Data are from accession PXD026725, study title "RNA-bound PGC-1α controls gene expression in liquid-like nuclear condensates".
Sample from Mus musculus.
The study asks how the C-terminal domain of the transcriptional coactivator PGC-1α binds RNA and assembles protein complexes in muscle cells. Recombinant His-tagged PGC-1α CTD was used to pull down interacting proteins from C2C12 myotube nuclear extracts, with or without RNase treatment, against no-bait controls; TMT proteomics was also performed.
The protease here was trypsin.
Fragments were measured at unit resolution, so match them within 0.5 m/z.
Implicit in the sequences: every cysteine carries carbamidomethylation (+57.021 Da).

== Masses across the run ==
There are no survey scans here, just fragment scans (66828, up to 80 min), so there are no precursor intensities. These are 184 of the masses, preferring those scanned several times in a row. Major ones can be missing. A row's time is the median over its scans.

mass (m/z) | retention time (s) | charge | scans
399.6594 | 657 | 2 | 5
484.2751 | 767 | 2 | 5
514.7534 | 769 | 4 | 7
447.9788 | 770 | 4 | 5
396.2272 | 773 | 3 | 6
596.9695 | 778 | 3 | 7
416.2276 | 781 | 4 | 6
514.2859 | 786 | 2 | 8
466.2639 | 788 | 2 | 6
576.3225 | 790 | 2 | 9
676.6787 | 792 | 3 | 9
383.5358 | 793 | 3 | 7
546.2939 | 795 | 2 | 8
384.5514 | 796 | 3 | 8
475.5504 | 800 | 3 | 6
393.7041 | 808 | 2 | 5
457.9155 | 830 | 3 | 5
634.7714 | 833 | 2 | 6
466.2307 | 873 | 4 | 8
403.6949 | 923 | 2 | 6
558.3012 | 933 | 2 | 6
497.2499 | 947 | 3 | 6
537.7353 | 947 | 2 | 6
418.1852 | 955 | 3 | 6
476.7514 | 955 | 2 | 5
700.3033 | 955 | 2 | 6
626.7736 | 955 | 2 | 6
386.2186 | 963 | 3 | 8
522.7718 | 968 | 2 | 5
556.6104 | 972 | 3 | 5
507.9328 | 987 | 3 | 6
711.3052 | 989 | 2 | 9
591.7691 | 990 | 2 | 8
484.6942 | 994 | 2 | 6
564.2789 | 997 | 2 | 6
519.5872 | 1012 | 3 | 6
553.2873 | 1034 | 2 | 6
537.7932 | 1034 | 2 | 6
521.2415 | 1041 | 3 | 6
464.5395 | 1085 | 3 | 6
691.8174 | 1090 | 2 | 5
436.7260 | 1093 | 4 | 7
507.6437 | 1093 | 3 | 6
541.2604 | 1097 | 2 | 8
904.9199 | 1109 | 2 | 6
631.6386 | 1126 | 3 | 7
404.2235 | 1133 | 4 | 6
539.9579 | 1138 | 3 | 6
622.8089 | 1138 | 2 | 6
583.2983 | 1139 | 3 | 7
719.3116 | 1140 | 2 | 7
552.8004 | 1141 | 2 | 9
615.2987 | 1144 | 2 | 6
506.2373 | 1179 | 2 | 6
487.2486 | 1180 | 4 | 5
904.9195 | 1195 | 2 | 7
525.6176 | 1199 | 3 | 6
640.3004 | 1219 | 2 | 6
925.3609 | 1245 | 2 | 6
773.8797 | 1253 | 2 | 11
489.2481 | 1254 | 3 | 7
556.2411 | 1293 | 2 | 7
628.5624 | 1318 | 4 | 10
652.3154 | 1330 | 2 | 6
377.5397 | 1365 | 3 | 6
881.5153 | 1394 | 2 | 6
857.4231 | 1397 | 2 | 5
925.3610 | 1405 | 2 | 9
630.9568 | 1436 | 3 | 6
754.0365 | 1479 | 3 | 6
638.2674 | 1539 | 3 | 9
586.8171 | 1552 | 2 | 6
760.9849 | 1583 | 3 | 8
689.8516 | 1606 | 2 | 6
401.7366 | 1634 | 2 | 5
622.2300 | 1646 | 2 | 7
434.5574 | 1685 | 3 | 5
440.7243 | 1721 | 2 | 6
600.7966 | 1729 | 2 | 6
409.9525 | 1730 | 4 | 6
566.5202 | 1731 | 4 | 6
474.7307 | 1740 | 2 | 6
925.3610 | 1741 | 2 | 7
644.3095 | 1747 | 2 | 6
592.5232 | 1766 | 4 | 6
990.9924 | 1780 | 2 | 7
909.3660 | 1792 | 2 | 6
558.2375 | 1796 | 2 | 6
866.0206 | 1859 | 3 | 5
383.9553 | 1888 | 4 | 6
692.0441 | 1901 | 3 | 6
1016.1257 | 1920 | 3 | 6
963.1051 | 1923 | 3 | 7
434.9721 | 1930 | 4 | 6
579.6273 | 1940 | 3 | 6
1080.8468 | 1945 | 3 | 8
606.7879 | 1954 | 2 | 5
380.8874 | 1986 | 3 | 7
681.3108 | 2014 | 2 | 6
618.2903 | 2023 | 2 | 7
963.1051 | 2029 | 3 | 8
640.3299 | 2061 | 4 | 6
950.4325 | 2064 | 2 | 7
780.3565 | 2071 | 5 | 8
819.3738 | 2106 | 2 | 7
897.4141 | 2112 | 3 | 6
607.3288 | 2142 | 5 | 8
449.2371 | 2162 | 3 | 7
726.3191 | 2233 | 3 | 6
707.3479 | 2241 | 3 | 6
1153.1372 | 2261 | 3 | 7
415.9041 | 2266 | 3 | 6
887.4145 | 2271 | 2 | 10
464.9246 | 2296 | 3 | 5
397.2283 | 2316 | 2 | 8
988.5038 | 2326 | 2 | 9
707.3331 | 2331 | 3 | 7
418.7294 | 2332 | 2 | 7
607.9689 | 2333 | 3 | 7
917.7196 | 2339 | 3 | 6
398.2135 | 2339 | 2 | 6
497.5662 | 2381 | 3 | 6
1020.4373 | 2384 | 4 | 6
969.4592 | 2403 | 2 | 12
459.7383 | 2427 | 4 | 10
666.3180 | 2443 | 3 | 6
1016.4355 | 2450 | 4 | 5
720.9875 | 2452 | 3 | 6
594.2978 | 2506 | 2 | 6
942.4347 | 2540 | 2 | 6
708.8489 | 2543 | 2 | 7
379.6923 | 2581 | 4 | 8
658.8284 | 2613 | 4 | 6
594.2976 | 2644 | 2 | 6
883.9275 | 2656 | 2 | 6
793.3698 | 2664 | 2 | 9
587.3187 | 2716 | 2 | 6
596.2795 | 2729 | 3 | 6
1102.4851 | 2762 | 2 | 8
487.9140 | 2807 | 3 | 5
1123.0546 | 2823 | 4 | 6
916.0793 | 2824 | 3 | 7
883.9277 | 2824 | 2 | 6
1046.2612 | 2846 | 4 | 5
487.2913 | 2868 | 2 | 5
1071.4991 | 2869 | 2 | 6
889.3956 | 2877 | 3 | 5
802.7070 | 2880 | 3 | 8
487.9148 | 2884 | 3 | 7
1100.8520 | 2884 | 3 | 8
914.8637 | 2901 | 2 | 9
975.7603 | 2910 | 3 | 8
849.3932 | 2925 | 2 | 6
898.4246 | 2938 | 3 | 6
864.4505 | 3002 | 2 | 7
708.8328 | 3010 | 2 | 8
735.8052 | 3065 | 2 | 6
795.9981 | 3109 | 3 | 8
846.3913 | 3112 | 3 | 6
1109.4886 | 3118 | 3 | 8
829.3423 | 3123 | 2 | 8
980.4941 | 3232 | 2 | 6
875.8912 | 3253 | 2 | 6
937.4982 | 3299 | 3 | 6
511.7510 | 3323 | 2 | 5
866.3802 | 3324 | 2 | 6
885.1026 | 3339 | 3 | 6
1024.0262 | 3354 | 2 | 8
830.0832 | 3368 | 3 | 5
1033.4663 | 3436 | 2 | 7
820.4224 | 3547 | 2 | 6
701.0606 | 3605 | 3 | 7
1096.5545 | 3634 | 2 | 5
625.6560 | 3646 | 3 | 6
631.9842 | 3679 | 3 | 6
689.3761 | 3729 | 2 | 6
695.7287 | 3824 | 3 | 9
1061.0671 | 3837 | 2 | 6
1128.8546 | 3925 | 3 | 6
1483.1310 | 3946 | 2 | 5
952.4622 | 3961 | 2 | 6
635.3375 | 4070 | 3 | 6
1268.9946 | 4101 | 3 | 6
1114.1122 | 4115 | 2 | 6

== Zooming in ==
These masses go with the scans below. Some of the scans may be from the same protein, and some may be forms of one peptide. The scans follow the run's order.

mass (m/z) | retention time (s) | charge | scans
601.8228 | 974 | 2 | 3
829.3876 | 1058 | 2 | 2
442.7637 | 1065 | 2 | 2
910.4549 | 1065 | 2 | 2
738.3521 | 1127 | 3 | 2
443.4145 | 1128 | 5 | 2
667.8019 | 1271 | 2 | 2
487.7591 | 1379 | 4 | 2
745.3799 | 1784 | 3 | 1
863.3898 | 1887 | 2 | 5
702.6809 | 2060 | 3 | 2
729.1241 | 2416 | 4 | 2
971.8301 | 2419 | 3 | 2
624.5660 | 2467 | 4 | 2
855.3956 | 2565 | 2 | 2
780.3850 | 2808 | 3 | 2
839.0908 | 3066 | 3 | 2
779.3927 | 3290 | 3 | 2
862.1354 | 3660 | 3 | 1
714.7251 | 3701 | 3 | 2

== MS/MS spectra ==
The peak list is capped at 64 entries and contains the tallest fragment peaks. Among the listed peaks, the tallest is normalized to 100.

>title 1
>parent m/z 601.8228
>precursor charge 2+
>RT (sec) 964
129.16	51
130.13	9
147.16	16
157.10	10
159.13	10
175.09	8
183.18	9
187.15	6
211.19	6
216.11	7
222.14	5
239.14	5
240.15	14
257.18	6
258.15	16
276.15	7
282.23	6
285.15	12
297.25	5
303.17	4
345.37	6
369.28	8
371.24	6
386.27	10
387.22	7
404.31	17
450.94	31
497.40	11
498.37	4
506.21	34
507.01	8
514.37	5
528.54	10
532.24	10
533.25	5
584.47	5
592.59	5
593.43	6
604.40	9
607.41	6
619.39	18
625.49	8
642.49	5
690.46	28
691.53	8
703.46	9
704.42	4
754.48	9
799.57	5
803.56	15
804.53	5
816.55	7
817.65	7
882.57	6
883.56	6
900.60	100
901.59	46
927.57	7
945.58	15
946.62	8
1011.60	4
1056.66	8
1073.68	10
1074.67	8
Matches:
1) SSQPLASKQEK (almost certain)
From: High mobility group protein HMG-I/HMG-Y (Hmga1, P17095)
Annotation: {"129.16": "y1-18", "147.16": "y1 or a2", "157.10": "b2-18", "175.09": "b2", "258.15": "y2-18", "276.15": "y2", "285.15": "b3-18", "303.17": "b3", "386.27": "y3-18", "404.31": "y3", "450.94": "y8^2", "514.37": "y4-18", "532.24": "y4", "584.47": "b6", "619.39": "y5", "690.46": "y6", "691.53": "y6 iso1", "799.57": "b8", "803.56": "y7", "804.53": "y7 iso1", "882.57": "y8-18", "883.56": "y8-17", "900.60": "y8", "901.59": "y8 iso1", "927.57": "b9", "1011.60": "y9-17", "1056.66": "b10"}

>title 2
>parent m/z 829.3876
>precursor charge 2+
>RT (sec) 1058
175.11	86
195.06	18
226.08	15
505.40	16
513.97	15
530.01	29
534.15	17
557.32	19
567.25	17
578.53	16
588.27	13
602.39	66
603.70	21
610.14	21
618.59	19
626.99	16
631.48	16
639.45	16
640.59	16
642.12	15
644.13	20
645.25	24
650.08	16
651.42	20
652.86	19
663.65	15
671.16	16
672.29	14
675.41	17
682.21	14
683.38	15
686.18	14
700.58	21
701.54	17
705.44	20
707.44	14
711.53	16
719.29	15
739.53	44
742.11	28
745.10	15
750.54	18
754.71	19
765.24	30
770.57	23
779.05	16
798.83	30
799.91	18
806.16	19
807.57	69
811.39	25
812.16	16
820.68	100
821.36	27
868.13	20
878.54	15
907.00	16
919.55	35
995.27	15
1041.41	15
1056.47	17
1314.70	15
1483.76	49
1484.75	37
Matches:
1) TGPAGSEYRHPGASDR (almost certain)
From: Pleiotropic regulator 1 (Plrg1, Q922V4)
Annotation: {"175.11": "y1", "505.40": "y5", "530.01": "y9^2", "602.39": "y6", "739.53": "y7", "750.54": "y14^2", "779.05": "y15^2", "820.68": "p-18^2", "878.54": "y8-17", "919.55": "b9", "1056.47": "b10", "1314.70": "y12-17", "1483.76": "b15", "1484.75": "b15 iso1"}

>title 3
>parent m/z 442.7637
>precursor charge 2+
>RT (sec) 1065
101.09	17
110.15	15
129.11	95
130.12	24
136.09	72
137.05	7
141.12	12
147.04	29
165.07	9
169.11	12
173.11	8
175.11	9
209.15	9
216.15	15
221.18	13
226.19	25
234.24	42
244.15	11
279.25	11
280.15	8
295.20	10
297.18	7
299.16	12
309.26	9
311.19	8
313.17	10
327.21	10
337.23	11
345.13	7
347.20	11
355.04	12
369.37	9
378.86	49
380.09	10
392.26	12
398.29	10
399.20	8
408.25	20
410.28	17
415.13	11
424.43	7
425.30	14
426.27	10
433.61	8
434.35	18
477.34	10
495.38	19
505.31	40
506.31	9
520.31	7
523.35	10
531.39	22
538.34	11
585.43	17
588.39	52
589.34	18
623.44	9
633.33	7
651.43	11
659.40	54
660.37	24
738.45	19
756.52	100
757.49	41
Matches:
1) KPAGPSISK (highly likely)
2) KPSLPSQK (less likely)
Annotation (top candidate): {"101.09": "a1", "129.11": "y1-18", "147.04": "y1", "209.15": "b2-17", "216.15": "y2-18", "226.19": "b2", "234.24": "y2", "279.25": "b3-18", "297.18": "b3", "337.23": "b4-17", "347.20": "y3", "378.86": "y8^2", "434.35": "y4", "520.31": "b6-18", "531.39": "y5", "538.34": "b6", "588.39": "y6", "589.34": "y6 iso1", "633.33": "b7-18", "651.43": "b7", "659.40": "y7", "660.37": "y7 iso1", "738.45": "b8", "756.52": "y8", "757.49": "y8 iso1"}

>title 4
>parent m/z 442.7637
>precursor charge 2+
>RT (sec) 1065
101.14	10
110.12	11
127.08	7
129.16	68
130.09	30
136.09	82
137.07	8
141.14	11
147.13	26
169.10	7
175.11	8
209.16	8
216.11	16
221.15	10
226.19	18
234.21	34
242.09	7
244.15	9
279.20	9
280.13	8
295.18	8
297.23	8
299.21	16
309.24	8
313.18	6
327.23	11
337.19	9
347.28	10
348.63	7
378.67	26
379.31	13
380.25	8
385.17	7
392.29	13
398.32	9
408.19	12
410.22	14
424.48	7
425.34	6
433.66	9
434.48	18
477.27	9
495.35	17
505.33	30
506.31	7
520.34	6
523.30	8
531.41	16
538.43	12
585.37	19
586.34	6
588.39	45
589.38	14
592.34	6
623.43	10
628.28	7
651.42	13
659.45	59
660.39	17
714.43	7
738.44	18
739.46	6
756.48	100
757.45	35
Same precursor as scan 3 and at about the same time. Recurring here: scan 3's b8, y1, y2, y3, y5, y6, y7 and y8.
Matches:
1) KPAGPSISK (highly likely)
2) KPSLPSQK (less likely)
Annotation (top candidate): {"101.14": "a1", "129.16": "y1-18", "147.13": "y1", "209.16": "b2-17", "226.19": "b2", "234.21": "y2", "279.20": "b3-18", "297.23": "b3", "337.19": "b4-17", "347.28": "y3", "520.34": "b6-18", "531.41": "y5", "538.43": "b6", "588.39": "y6", "589.38": "y6 iso1", "623.43": "a7", "651.42": "b7", "659.45": "y7", "660.39": "y7 iso1", "738.44": "b8", "756.48": "y8", "757.45": "y8 iso1"}

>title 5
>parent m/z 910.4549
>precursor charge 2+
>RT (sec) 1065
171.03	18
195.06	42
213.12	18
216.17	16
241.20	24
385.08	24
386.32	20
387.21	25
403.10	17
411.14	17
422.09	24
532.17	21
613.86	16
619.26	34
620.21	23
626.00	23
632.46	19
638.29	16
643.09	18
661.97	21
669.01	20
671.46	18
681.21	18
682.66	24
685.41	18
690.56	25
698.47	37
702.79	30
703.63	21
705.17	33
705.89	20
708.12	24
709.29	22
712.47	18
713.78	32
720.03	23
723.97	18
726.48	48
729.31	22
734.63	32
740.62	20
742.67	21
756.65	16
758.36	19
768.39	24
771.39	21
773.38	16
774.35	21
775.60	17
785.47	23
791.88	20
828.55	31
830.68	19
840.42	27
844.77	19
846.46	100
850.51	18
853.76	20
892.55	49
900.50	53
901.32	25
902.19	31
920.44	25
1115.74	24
Relative to scan 1, this peptide measures about 617.26 Da heavier. The peaks in common include that scan's y4, y5, y6 and y8. Moved by the same mass: that scan's b3 to 920.44 (b9 here).
Matches:
1) [+42.0106]-SESGSKSSQPLASKQEK (almost certain)
From: High mobility group protein HMG-I/HMG-Y (Hmga1, P17095)
Annotation: {"241.20": "b2-18", "385.08": "b4-18", "387.21": "y3-17", "403.10": "b4", "532.17": "y4", "619.26": "y5", "690.56": "y6", "705.17": "b7", "774.35": "b8-18", "785.47": "y7-18", "900.50": "y8", "901.32": "y8 iso1", "920.44": "b9", "1115.74": "y10"}

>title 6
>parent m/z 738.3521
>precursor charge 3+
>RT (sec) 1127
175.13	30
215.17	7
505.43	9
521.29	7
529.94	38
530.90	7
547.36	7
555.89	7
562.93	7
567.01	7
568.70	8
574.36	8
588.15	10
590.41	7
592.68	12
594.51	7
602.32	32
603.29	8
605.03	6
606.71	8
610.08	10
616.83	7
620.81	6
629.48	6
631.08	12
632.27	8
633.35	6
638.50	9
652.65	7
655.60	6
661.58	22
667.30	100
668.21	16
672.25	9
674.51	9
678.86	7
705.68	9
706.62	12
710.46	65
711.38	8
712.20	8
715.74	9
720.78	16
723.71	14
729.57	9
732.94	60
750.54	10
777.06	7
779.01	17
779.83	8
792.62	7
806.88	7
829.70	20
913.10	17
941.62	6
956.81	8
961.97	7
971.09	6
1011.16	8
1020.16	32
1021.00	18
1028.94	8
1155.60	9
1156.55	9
Compared with scan 2, the neutral mass is about 555.27 Da heavier. Shared peaks include that scan's y1, y6, y9^2, y14^2 and y15^2.
Matches:
1) VDANRTGPAGSEYRHPGASDR (almost certain)
From: Pleiotropic regulator 1 (Plrg1, Q922V4)
Annotation: {"175.13": "y1", "215.17": "b2", "505.43": "y5 or b11-17^2", "529.94": "y9^2", "594.51": "y10^2", "602.32": "y6", "603.29": "y6 iso1", "667.30": "y19^3", "705.68": "y20^3", "750.54": "y14^2", "779.01": "y15^2", "829.70": "y16^2", "1011.16": "b20-18^2", "1020.16": "b20^2", "1155.60": "b12"}

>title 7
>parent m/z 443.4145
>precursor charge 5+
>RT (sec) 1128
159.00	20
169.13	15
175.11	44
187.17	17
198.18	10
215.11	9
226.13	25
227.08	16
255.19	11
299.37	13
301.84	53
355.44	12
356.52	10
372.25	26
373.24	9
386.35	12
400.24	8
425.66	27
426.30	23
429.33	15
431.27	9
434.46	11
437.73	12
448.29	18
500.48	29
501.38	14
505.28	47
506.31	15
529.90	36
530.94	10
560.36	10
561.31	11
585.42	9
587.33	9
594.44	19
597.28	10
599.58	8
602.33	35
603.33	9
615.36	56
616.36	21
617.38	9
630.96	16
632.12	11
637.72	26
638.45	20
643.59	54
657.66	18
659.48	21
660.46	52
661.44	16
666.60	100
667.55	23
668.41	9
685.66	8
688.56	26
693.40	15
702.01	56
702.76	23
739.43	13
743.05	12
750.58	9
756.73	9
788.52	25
Same neutral mass as scan 6, in a different charge state and at about the same time. The peaks in common include scan 6's b2, y1, y6, y9^2, y10^2 and y14^2.
Matches:
1) VDANRTGPAGSEYRHPGASDR (almost certain)
From: Pleiotropic regulator 1 (Plrg1, Q922V4)
Annotation: {"175.11": "y1", "187.17": "a2", "215.11": "b2", "301.84": "y6^2", "400.24": "b4", "448.29": "y4", "505.28": "y5", "506.31": "y5 iso1", "529.90": "y9^2", "594.44": "y10^2", "602.33": "y6", "603.33": "y6 iso1", "643.59": "y18^3", "666.60": "y12^2", "702.01": "y13^2", "739.43": "y7", "750.58": "y14^2"}

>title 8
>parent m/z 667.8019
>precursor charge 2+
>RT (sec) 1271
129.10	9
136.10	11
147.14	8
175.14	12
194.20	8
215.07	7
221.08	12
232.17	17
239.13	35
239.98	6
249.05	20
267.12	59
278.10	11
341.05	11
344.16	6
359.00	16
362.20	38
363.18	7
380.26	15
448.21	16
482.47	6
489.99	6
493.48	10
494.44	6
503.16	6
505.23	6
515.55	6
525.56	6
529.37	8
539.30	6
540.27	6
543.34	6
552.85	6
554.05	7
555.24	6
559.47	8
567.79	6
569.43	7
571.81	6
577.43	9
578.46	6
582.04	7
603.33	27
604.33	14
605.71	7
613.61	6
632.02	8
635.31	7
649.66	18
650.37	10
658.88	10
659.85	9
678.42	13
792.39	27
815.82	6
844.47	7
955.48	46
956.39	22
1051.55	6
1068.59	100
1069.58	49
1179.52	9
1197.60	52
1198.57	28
Matches:
1) HELYNTESEGR (almost certain)
From: Nicotinamide/nicotinic acid mononucleotide adenylyltransferase 1 (Nmnat1, Q9EPA7)
Annotation: {"136.10": "imm. Y", "175.14": "y1", "215.07": "y2-17", "232.17": "y2", "239.13": "a2", "249.05": "b2-18", "267.12": "b2", "344.16": "y3-17", "362.20": "b3-18", "380.26": "b3", "448.21": "y4", "543.34": "b4", "577.43": "y5", "658.88": "p-18^2", "678.42": "y6", "792.39": "y7", "955.48": "y8", "956.39": "y8 iso1", "1051.55": "y9-17", "1068.59": "y9", "1069.58": "y9 iso1", "1179.52": "y10-18", "1197.60": "y10", "1198.57": "y10 iso1"}

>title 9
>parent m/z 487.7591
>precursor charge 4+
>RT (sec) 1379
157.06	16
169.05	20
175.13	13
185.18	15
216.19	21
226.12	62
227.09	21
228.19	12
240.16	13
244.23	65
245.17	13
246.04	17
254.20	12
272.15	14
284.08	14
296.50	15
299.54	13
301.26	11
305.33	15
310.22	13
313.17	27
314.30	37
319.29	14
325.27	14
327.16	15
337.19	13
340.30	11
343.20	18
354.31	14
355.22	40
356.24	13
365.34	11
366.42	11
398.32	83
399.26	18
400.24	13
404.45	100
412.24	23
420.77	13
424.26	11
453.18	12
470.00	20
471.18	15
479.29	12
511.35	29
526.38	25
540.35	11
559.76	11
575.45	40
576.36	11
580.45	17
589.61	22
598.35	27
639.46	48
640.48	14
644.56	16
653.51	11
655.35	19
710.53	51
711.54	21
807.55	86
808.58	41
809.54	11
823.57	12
Matches:
1) QDSSPQKPQEPKPTGVPK (almost certain)
From: Nicotinamide/nicotinic acid mononucleotide adenylyltransferase 1 (Nmnat1, Q9EPA7)
Annotation: {"216.19": "a2", "226.12": "y2-18 or b2-18", "244.23": "y2", "325.27": "y3-18", "343.20": "y3", "589.61": "y11^2", "598.35": "y6", "653.51": "y12^2", "823.57": "y8"}

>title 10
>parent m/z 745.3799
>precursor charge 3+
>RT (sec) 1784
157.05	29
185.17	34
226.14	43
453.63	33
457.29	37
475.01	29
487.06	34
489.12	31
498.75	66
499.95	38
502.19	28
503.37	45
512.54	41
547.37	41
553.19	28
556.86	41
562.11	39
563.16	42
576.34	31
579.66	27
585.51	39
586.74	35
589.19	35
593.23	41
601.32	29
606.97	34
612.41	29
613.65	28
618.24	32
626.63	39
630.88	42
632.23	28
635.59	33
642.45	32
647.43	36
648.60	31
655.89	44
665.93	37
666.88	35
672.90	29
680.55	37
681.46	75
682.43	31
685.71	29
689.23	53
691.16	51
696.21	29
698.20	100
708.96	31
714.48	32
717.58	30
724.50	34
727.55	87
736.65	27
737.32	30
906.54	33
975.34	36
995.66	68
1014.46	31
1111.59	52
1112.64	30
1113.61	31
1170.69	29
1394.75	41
Matches:
1) LATGSCSYPQSSPALEKPGRK (highly likely)
From: Nicotinamide/nicotinic acid mononucleotide adenylyltransferase 1 (Nmnat1, Q9EPA7)
Annotation: {"157.05": "a2", "185.17": "b2", "457.29": "y4", "585.51": "y5 or y11^2", "698.20": "y13^2", "714.48": "y6", "975.34": "y18^2", "995.66": "y9", "1394.75": "y13"}

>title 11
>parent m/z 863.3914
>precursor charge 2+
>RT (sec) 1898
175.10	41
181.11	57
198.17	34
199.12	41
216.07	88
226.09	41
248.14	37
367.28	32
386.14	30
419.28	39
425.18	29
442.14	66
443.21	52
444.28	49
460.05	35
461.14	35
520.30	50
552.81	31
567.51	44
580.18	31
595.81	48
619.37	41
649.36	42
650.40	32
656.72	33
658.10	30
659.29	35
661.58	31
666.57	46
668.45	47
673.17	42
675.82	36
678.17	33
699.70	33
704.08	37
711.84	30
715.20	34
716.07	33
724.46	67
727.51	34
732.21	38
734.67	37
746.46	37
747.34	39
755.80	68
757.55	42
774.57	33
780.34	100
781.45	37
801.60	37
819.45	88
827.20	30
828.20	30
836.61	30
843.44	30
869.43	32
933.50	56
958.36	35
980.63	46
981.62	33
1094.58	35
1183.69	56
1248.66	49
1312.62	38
Matches:
1) SQPTAM[+15.9949]NSIMETGNTK (almost certain)
From: Pleiotropic regulator 1 (Plrg1, Q922V4)
Annotation: {"199.12": "b2-17", "216.07": "b2", "248.14": "y2", "386.14": "a4", "419.28": "y4", "520.30": "y5", "649.36": "y6", "746.46": "b7", "780.34": "y7", "781.45": "y7 iso1", "980.63": "y9", "981.62": "y9 iso1", "1094.58": "y10", "1312.62": "y12"}

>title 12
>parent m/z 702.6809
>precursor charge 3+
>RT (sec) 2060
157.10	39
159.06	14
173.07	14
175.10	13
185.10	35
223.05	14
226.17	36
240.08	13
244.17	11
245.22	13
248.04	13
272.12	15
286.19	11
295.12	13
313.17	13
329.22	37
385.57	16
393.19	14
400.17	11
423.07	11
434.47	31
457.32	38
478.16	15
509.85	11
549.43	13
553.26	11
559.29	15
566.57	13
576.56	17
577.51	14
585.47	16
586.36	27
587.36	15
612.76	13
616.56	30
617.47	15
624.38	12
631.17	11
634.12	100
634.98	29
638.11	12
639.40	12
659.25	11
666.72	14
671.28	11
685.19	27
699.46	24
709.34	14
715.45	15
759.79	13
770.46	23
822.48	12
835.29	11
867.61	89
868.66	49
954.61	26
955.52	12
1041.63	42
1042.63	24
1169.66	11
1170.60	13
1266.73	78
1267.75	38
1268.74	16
Relative to scan 10, this peptide measures about 128.10 Da lighter. The peaks in common include that scan's b2. Shifted by that mass, divided by the ion's charge: that scan's y4 to 329.22 (y3 here), y6 to 586.36 (y5 here), y9 to 867.61 (y8 here), y13 to 1266.73 (y12 here), y13^2 to 634.12 (y12^2 here).
Matches:
1) LATGSCSYPQSSPALEKPGR (almost certain)
From: Nicotinamide/nicotinic acid mononucleotide adenylyltransferase 1 (Nmnat1, Q9EPA7)
Annotation: {"157.10": "y1-18 or a2", "175.10": "y1", "185.10": "b2", "286.19": "b3", "329.22": "y3", "434.47": "y8^2", "457.32": "y4", "585.47": "y11^2", "586.36": "y5", "634.12": "y12^2", "699.46": "y6", "715.45": "y13^2", "770.46": "y7", "822.48": "b8-18", "867.61": "y8", "868.66": "y8 iso1", "954.61": "y9", "955.52": "y9 iso1", "1041.63": "y10", "1042.63": "y10 iso1", "1169.66": "y11", "1266.73": "y12", "1267.75": "y12 iso1"}

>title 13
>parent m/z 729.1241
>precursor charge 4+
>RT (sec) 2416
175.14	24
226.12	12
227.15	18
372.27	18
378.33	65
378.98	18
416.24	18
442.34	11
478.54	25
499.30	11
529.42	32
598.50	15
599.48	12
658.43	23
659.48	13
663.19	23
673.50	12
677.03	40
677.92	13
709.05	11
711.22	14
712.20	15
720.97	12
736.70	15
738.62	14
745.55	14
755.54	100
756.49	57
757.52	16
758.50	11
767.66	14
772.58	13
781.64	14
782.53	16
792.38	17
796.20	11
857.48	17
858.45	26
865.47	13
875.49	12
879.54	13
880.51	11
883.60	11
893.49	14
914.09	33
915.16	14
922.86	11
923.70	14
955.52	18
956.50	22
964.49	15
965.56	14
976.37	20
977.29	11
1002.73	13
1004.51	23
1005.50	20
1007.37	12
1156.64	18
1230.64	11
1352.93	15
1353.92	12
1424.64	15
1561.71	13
Matches:
1) VYREDETATEETHPVSWKPEIIKR (almost certain)
From: Pleiotropic regulator 1 (Plrg1, Q922V4)
Annotation: {"175.14": "y1", "378.33": "y6^2", "416.24": "y3", "442.34": "y7^2", "529.42": "y4", "658.43": "y5", "659.48": "y5 iso1", "663.19": "b5", "677.03": "y11^2", "745.55": "y12^2", "755.54": "y6", "756.49": "y6 iso1", "772.58": "b13-18^2", "781.64": "b13^2", "792.38": "b6", "796.20": "y13^2", "875.49": "b7-18", "879.54": "b15^2", "883.60": "y7", "893.49": "b7", "914.09": "b23^3 or b16-18^2", "922.86": "b16^2", "964.49": "b8", "1156.64": "y9", "1352.93": "y11", "1353.92": "y11 iso1", "1424.64": "b12", "1561.71": "b13"}

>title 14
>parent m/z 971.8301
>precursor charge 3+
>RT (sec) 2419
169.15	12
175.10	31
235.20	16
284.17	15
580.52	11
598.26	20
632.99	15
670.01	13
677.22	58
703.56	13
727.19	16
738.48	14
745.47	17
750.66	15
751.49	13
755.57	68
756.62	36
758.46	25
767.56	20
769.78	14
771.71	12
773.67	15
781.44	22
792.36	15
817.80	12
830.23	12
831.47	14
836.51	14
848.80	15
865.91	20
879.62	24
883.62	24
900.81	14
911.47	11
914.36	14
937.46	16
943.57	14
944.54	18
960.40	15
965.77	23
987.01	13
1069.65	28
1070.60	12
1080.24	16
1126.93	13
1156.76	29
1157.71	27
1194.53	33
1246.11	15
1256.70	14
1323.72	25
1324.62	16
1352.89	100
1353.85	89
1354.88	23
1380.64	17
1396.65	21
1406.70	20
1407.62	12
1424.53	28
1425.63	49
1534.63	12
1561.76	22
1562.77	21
The same neutral mass as scan 13, in a different charge state and at about the same time. Shared peaks include that scan's b15^2, y1, y6, y7, y9, y11, y11^2 and y12^2.
Matches:
1) VYREDETATEETHPVSWKPEIIKR (almost certain)
From: Pleiotropic regulator 1 (Plrg1, Q922V4)
Annotation: {"175.10": "y1", "235.20": "a2", "677.22": "y11^2", "738.48": "y6-17", "745.47": "y12^2", "755.57": "y6", "756.62": "y6 iso1", "781.44": "b13^2", "792.36": "b6", "830.23": "b14^2", "879.62": "b15^2", "883.62": "y7", "1069.65": "y8", "1070.60": "y8 iso1", "1080.24": "b18^2", "1156.76": "y9", "1194.53": "b10", "1323.72": "b11", "1324.62": "b11 iso1", "1352.89": "y11", "1353.85": "y11 iso1", "1406.70": "b12-18", "1407.62": "b12-18 iso1", "1424.53": "b12", "1561.76": "b13", "1562.77": "b13 iso1"}

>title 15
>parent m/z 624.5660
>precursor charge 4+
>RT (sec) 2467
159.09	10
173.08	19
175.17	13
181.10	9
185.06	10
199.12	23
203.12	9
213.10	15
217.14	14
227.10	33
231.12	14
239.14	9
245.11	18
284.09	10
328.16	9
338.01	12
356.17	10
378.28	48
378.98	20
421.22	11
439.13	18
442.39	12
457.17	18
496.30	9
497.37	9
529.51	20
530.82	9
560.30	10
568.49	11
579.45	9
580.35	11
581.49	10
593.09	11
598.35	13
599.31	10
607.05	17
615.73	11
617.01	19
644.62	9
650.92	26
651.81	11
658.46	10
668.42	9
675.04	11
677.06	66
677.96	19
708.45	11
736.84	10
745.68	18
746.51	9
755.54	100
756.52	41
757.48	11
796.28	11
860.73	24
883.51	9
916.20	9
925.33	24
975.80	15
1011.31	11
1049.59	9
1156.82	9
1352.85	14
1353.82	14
Relative to scan 13, the neutral mass is about 418.23 Da lighter. Shared peaks include that scan's y6^2, y7, y7^2, y9, y11, y11^2, y12^2 and y13^2. Shifted by that mass: that scan's b5 to 245.11 (b2 here).
Matches:
1) EDETATEETHPVSWKPEIIKR (almost certain)
From: Pleiotropic regulator 1 (Plrg1, Q922V4)
Annotation: {"159.09": "imm. W", "175.17": "y1", "217.14": "a2", "227.10": "b2-18", "245.11": "b2", "356.17": "b3-18", "378.28": "y6^2", "442.39": "y7^2", "457.17": "b4-18", "529.51": "y4", "658.46": "y5", "677.06": "y11^2", "745.68": "y12^2", "755.54": "y6", "756.52": "y6 iso1", "796.28": "y13^2", "860.73": "y14^2", "883.51": "y7", "925.33": "y15^2", "975.80": "y16^2", "1011.31": "y17^2", "1156.82": "y9", "1352.85": "y11", "1353.82": "y11 iso1"}

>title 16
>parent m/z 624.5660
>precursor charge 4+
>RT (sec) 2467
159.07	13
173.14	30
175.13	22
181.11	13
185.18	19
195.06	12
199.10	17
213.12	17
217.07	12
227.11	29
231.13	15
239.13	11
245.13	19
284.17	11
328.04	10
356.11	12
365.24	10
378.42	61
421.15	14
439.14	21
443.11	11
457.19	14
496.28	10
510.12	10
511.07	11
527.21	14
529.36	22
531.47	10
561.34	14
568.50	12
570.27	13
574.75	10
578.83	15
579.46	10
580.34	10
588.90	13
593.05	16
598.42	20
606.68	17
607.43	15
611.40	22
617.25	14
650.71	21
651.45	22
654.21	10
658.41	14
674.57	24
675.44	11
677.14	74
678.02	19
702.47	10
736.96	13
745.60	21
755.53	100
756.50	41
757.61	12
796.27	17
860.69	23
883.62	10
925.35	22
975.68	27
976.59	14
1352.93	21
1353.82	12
Same precursor as scan 15 and at about the same time. The peaks in common include that scan's y7, y11, y11^2, y12^2, y13^2, y14^2, y15^2 and y16^2.
Matches:
1) EDETATEETHPVSWKPEIIKR (almost certain)
From: Pleiotropic regulator 1 (Plrg1, Q922V4)
Annotation: {"159.07": "imm. W", "175.13": "y1", "217.07": "a2", "227.11": "b2-18", "245.13": "b2", "356.11": "b3-18", "378.42": "y6^2", "457.19": "b4-18", "529.36": "y4", "658.41": "y5", "677.14": "y11^2", "745.60": "y12^2", "755.53": "y6", "756.50": "y6 iso1", "796.27": "y13^2", "860.69": "y14^2", "883.62": "y7", "925.35": "y15^2", "975.68": "y16^2", "1352.93": "y11", "1353.82": "y11 iso1"}

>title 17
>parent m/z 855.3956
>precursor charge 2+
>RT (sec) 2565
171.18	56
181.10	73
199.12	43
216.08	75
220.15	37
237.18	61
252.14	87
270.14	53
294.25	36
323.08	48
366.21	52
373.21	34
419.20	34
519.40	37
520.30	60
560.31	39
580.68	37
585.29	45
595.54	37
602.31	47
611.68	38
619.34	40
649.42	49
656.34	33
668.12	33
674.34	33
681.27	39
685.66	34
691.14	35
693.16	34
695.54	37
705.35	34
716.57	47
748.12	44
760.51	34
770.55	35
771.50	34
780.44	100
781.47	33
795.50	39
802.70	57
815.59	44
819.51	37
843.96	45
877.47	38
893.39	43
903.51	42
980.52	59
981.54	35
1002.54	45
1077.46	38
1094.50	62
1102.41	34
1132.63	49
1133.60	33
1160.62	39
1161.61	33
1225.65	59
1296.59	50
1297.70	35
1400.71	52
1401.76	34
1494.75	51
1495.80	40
Against scan 11, this peptide measures about 15.99 Da lighter. Shared peaks include that scan's b2, y4, y5, y6, y7, y9 and y10. Moved by the same mass: scan 11's y12 to 1296.59.
Matches:
1) SQPTAMNSIMETGNTK (almost certain)
From: Pleiotropic regulator 1 (Plrg1, Q922V4)
Annotation: {"199.12": "b2-17", "216.08": "b2", "419.20": "y4", "520.30": "y5", "649.42": "y6", "748.12": "y14^2", "780.44": "y7", "781.47": "y7 iso1", "893.39": "y8", "980.52": "y9", "981.54": "y9 iso1", "1094.50": "y10", "1225.65": "y11", "1296.59": "y12", "1297.70": "y12 iso1", "1494.75": "y14", "1495.80": "y14 iso1"}

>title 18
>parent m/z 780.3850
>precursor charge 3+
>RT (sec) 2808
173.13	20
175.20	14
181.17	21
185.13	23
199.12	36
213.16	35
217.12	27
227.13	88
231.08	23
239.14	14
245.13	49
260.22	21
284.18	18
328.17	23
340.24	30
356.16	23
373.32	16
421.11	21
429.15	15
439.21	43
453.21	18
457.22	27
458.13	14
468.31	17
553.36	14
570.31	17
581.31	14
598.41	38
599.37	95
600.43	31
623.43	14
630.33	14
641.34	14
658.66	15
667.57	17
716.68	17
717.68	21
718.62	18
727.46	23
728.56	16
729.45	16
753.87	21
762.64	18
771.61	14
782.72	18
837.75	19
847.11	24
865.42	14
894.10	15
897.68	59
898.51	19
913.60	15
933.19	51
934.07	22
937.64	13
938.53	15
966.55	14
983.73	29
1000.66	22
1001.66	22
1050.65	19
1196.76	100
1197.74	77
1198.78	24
Relative to scan 15, the neutral mass is about 156.10 Da lighter. Recurring here: that scan's b2. Shifted by that mass: that scan's y4 to 373.32 (y3 here), y6 to 599.37 (y5 here), y7 to 727.46 (y6 here), y9 to 1000.66 (y8 here), y11 to 1196.76 (y10 here).
Matches:
1) EDETATEETHPVSWKPEIIK (almost certain)
From: Pleiotropic regulator 1 (Plrg1, Q922V4)
Annotation: {"217.12": "a2", "227.13": "b2-18", "245.13": "b2", "260.22": "y2", "356.16": "b3-18", "373.32": "y3", "457.22": "b4-18", "599.37": "y5", "600.43": "y5 iso1", "667.57": "y11^2", "727.46": "y6", "782.72": "y13^2", "847.11": "y14^2", "897.68": "y15^2", "913.60": "y7", "933.19": "y16^2", "983.73": "y17^2", "1000.66": "y8", "1196.76": "y10", "1197.74": "y10 iso1"}

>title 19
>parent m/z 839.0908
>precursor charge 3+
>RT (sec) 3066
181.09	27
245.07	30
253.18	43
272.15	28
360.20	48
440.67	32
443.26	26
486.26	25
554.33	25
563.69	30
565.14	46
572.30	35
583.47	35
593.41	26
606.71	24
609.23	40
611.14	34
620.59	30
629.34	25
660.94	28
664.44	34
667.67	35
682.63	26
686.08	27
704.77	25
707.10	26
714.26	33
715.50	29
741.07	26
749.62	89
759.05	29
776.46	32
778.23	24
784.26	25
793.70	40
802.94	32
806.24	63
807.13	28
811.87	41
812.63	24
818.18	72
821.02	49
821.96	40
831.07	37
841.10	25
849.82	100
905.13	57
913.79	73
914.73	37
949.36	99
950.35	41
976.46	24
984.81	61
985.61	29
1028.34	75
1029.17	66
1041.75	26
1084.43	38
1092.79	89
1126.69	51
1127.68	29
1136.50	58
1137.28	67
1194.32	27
Matches:
1) M[+15.9949]PSESAAQSLAVALPSQTRVDANR (almost certain)
From: Pleiotropic regulator 1 (Plrg1, Q922V4)
Annotation: {"245.07": "b2", "360.20": "y3", "572.30": "y10^2", "664.44": "y12^2", "704.77": "y13-18^2", "714.26": "y13^2", "749.62": "y14^2", "806.24": "y15^2", "818.18": "b8", "849.82": "y16^2", "905.13": "b9", "913.79": "y17^2", "949.36": "y18^2", "984.81": "y19^2", "1028.34": "y20^2", "1092.79": "y21^2", "1136.50": "y22^2"}

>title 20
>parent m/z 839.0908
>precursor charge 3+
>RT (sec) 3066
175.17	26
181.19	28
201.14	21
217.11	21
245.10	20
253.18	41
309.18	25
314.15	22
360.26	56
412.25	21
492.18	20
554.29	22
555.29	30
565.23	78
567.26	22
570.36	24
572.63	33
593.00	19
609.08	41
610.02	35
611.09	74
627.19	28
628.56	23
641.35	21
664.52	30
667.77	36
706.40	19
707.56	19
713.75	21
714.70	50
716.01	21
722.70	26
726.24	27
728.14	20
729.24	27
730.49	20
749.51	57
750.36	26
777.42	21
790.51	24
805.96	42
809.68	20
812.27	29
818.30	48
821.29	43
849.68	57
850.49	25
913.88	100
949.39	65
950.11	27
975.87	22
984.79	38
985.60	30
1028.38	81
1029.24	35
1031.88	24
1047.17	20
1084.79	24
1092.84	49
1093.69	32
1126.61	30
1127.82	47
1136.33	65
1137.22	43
Same precursor as scan 19 and at about the same time. The peaks in common include that scan's y15^2, y16^2, y17^2, y18^2, y19^2, y20^2, y21^2 and y22^2.
Matches:
1) M[+15.9949]PSESAAQSLAVALPSQTRVDANR (almost certain)
From: Pleiotropic regulator 1 (Plrg1, Q922V4)
Annotation: {"175.17": "y1", "217.11": "a2", "245.10": "b2", "314.15": "b3-18", "360.26": "y3", "664.52": "y12^2", "713.75": "y13^2", "749.51": "y14^2", "805.96": "y15^2", "818.30": "b8", "849.68": "y16^2", "913.88": "y17^2", "949.39": "y18^2", "984.79": "y19^2", "1028.38": "y20^2", "1092.84": "y21^2", "1126.61": "y10-17", "1136.33": "y22^2"}

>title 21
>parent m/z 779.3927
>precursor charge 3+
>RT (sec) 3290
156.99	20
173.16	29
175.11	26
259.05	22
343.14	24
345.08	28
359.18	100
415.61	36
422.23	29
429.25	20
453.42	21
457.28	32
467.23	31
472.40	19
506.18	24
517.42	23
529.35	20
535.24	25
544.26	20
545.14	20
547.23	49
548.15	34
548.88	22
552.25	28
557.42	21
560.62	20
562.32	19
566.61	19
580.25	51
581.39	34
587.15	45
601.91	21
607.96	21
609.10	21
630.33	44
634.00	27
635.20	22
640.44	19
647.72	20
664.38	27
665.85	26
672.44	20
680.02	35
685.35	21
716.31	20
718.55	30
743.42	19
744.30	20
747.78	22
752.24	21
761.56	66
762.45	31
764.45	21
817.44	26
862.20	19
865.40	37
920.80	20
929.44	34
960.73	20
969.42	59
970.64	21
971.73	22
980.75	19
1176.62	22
Matches:
1) HQSNIHLVNEWITNDISSTK (almost certain)
From: Nicotinamide/nicotinic acid mononucleotide adenylyltransferase 1 (Nmnat1, Q9EPA7)
Annotation: {"359.18": "b6^2", "415.61": "b7^2", "422.23": "y4", "467.23": "b4", "535.24": "y5", "552.25": "a5", "580.25": "b5", "587.15": "b10^2", "680.02": "b11^2", "764.45": "y7", "865.40": "y8", "929.44": "b8"}

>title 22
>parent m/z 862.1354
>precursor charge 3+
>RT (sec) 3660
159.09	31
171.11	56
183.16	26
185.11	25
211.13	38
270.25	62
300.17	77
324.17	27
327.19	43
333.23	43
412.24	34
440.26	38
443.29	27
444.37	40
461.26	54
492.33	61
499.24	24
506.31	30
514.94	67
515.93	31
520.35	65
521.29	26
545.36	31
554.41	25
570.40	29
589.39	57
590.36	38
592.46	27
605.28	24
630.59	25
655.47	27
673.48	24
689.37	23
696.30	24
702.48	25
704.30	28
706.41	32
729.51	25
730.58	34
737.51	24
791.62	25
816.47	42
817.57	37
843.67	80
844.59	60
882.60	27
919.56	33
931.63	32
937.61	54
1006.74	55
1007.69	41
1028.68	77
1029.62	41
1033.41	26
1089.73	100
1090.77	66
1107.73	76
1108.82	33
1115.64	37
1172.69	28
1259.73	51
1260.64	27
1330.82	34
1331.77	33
Matches:
1) AVVLHPLLYTFASGSPDNIKQWK (almost certain)
From: Pleiotropic regulator 1 (Plrg1, Q922V4)
Annotation: {"159.09": "imm. W", "171.11": "b2", "270.25": "b3", "333.23": "y2", "443.29": "y3-18", "461.26": "y3", "514.94": "y8^2", "520.35": "b5", "521.29": "b5 iso1", "554.41": "b10^2", "589.39": "y4", "630.59": "y11^2", "689.37": "y18^3", "702.48": "y5", "730.58": "b7", "816.47": "y6", "843.67": "b8", "931.63": "y7", "1006.74": "b9", "1007.69": "b9 iso1", "1028.68": "y8", "1029.62": "y8 iso1", "1033.41": "y18^2", "1089.73": "b10-18", "1090.77": "b10-18 iso1", "1107.73": "b10", "1108.82": "b10 iso1", "1115.64": "y9", "1172.69": "y10", "1259.73": "y11", "1260.64": "y11 iso1", "1330.82": "y12", "1331.77": "y12 iso1"}

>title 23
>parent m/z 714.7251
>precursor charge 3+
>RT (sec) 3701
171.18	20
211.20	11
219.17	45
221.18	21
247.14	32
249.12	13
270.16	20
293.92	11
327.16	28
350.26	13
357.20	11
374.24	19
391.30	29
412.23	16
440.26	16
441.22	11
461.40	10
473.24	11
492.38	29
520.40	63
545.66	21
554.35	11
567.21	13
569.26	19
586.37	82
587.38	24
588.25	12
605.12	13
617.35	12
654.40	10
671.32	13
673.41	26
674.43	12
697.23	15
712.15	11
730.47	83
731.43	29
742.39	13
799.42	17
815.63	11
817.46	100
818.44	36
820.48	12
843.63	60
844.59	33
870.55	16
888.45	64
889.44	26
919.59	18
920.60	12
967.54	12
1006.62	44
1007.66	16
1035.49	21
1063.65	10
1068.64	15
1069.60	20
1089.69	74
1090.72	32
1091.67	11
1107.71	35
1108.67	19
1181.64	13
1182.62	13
Against scan 22, this peptide measures about 442.23 Da lighter. The peaks in common include that scan's b2, b3, b5, b8, b9, b10 and b10^2. Shifted by that mass, divided by the ion's charge: scan 22's y6 to 374.24 (y3 here), y8 to 586.37 (y5 here), y8^2 to 293.92 (y5^2 here), y9 to 673.41 (y6 here), y11 to 817.46 (y8 here).
Matches:
1) AVVLHPLLYTFASGSPDNIK (almost certain)
From: Pleiotropic regulator 1 (Plrg1, Q922V4)
Annotation: {"171.18": "b2", "270.16": "b3", "293.92": "y5^2", "374.24": "y3", "492.38": "a5", "520.40": "b5", "554.35": "b10^2", "569.26": "y11^2 or y5-17", "586.37": "y5", "587.38": "y5 iso1", "617.35": "b6", "654.40": "b12-18^2", "673.41": "y6", "674.43": "y6 iso1", "730.47": "y7 or b7", "799.42": "y8-18", "815.63": "a8", "817.46": "y8", "818.44": "y8 iso1", "843.63": "b8", "844.59": "b8 iso1", "888.45": "y9", "889.44": "y9 iso1", "1006.62": "b9", "1007.66": "b9 iso1", "1035.49": "y10", "1089.69": "b10-18", "1090.72": "b10-18 iso1", "1107.71": "b10", "1108.67": "b10 iso1"}

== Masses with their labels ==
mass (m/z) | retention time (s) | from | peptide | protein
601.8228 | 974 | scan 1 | SSQPLASKQEK | Hmga1
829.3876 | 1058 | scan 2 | TGPAGSEYRHPGASDR | Plrg1
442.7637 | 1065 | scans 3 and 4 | KPAGPSISK | -
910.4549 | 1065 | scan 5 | [+42.0106]-SESGSKSSQPLASKQEK | Hmga1
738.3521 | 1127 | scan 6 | VDANRTGPAGSEYRHPGASDR | Plrg1
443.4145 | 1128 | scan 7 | VDANRTGPAGSEYRHPGASDR | Plrg1
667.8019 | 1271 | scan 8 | HELYNTESEGR | Nmnat1
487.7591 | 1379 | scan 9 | QDSSPQKPQEPKPTGVPK | Nmnat1
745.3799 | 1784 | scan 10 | LATGSCSYPQSSPALEKPGRK | Nmnat1
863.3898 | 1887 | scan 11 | SQPTAM[+15.9949]NSIMETGNTK | Plrg1
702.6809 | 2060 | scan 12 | LATGSCSYPQSSPALEKPGR | Nmnat1
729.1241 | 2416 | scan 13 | VYREDETATEETHPVSWKPEIIKR | Plrg1
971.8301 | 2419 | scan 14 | VYREDETATEETHPVSWKPEIIKR | Plrg1
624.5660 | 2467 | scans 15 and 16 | EDETATEETHPVSWKPEIIKR | Plrg1
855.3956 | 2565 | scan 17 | SQPTAMNSIMETGNTK | Plrg1
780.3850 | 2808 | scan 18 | EDETATEETHPVSWKPEIIK | Plrg1
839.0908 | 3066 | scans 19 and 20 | M[+15.9949]PSESAAQSLAVALPSQTRVDANR | Plrg1
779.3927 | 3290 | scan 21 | HQSNIHLVNEWITNDISSTK | Nmnat1
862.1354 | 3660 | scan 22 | AVVLHPLLYTFASGSPDNIKQWK | Plrg1
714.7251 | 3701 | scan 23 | AVVLHPLLYTFASGSPDNIK | Plrg1

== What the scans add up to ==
- Scans 1 and 5: 2 peptides of High mobility group protein HMG-I/HMG-Y (Hmga1, P17095). These scans cover residues 2-18 of its 107 residues.
- Scans 2, 6, 7, 11, 13, 14, 15, 16, 17, 18, 19, 20, 22 and 23: 9 peptides of Pleiotropic regulator 1 (Plrg1, Q922V4). These scans cover residues 117-172, 376-398 and 487-510 of its 513 residues.
- Scans 8, 9, 10, 12 and 21: 5 peptides of Nicotinamide/nicotinic acid mononucleotide adenylyltransferase 1 (Nmnat1, Q9EPA7). These scans cover residues 106-126, 134-151, 207-226 and 252-262 of its 285 residues.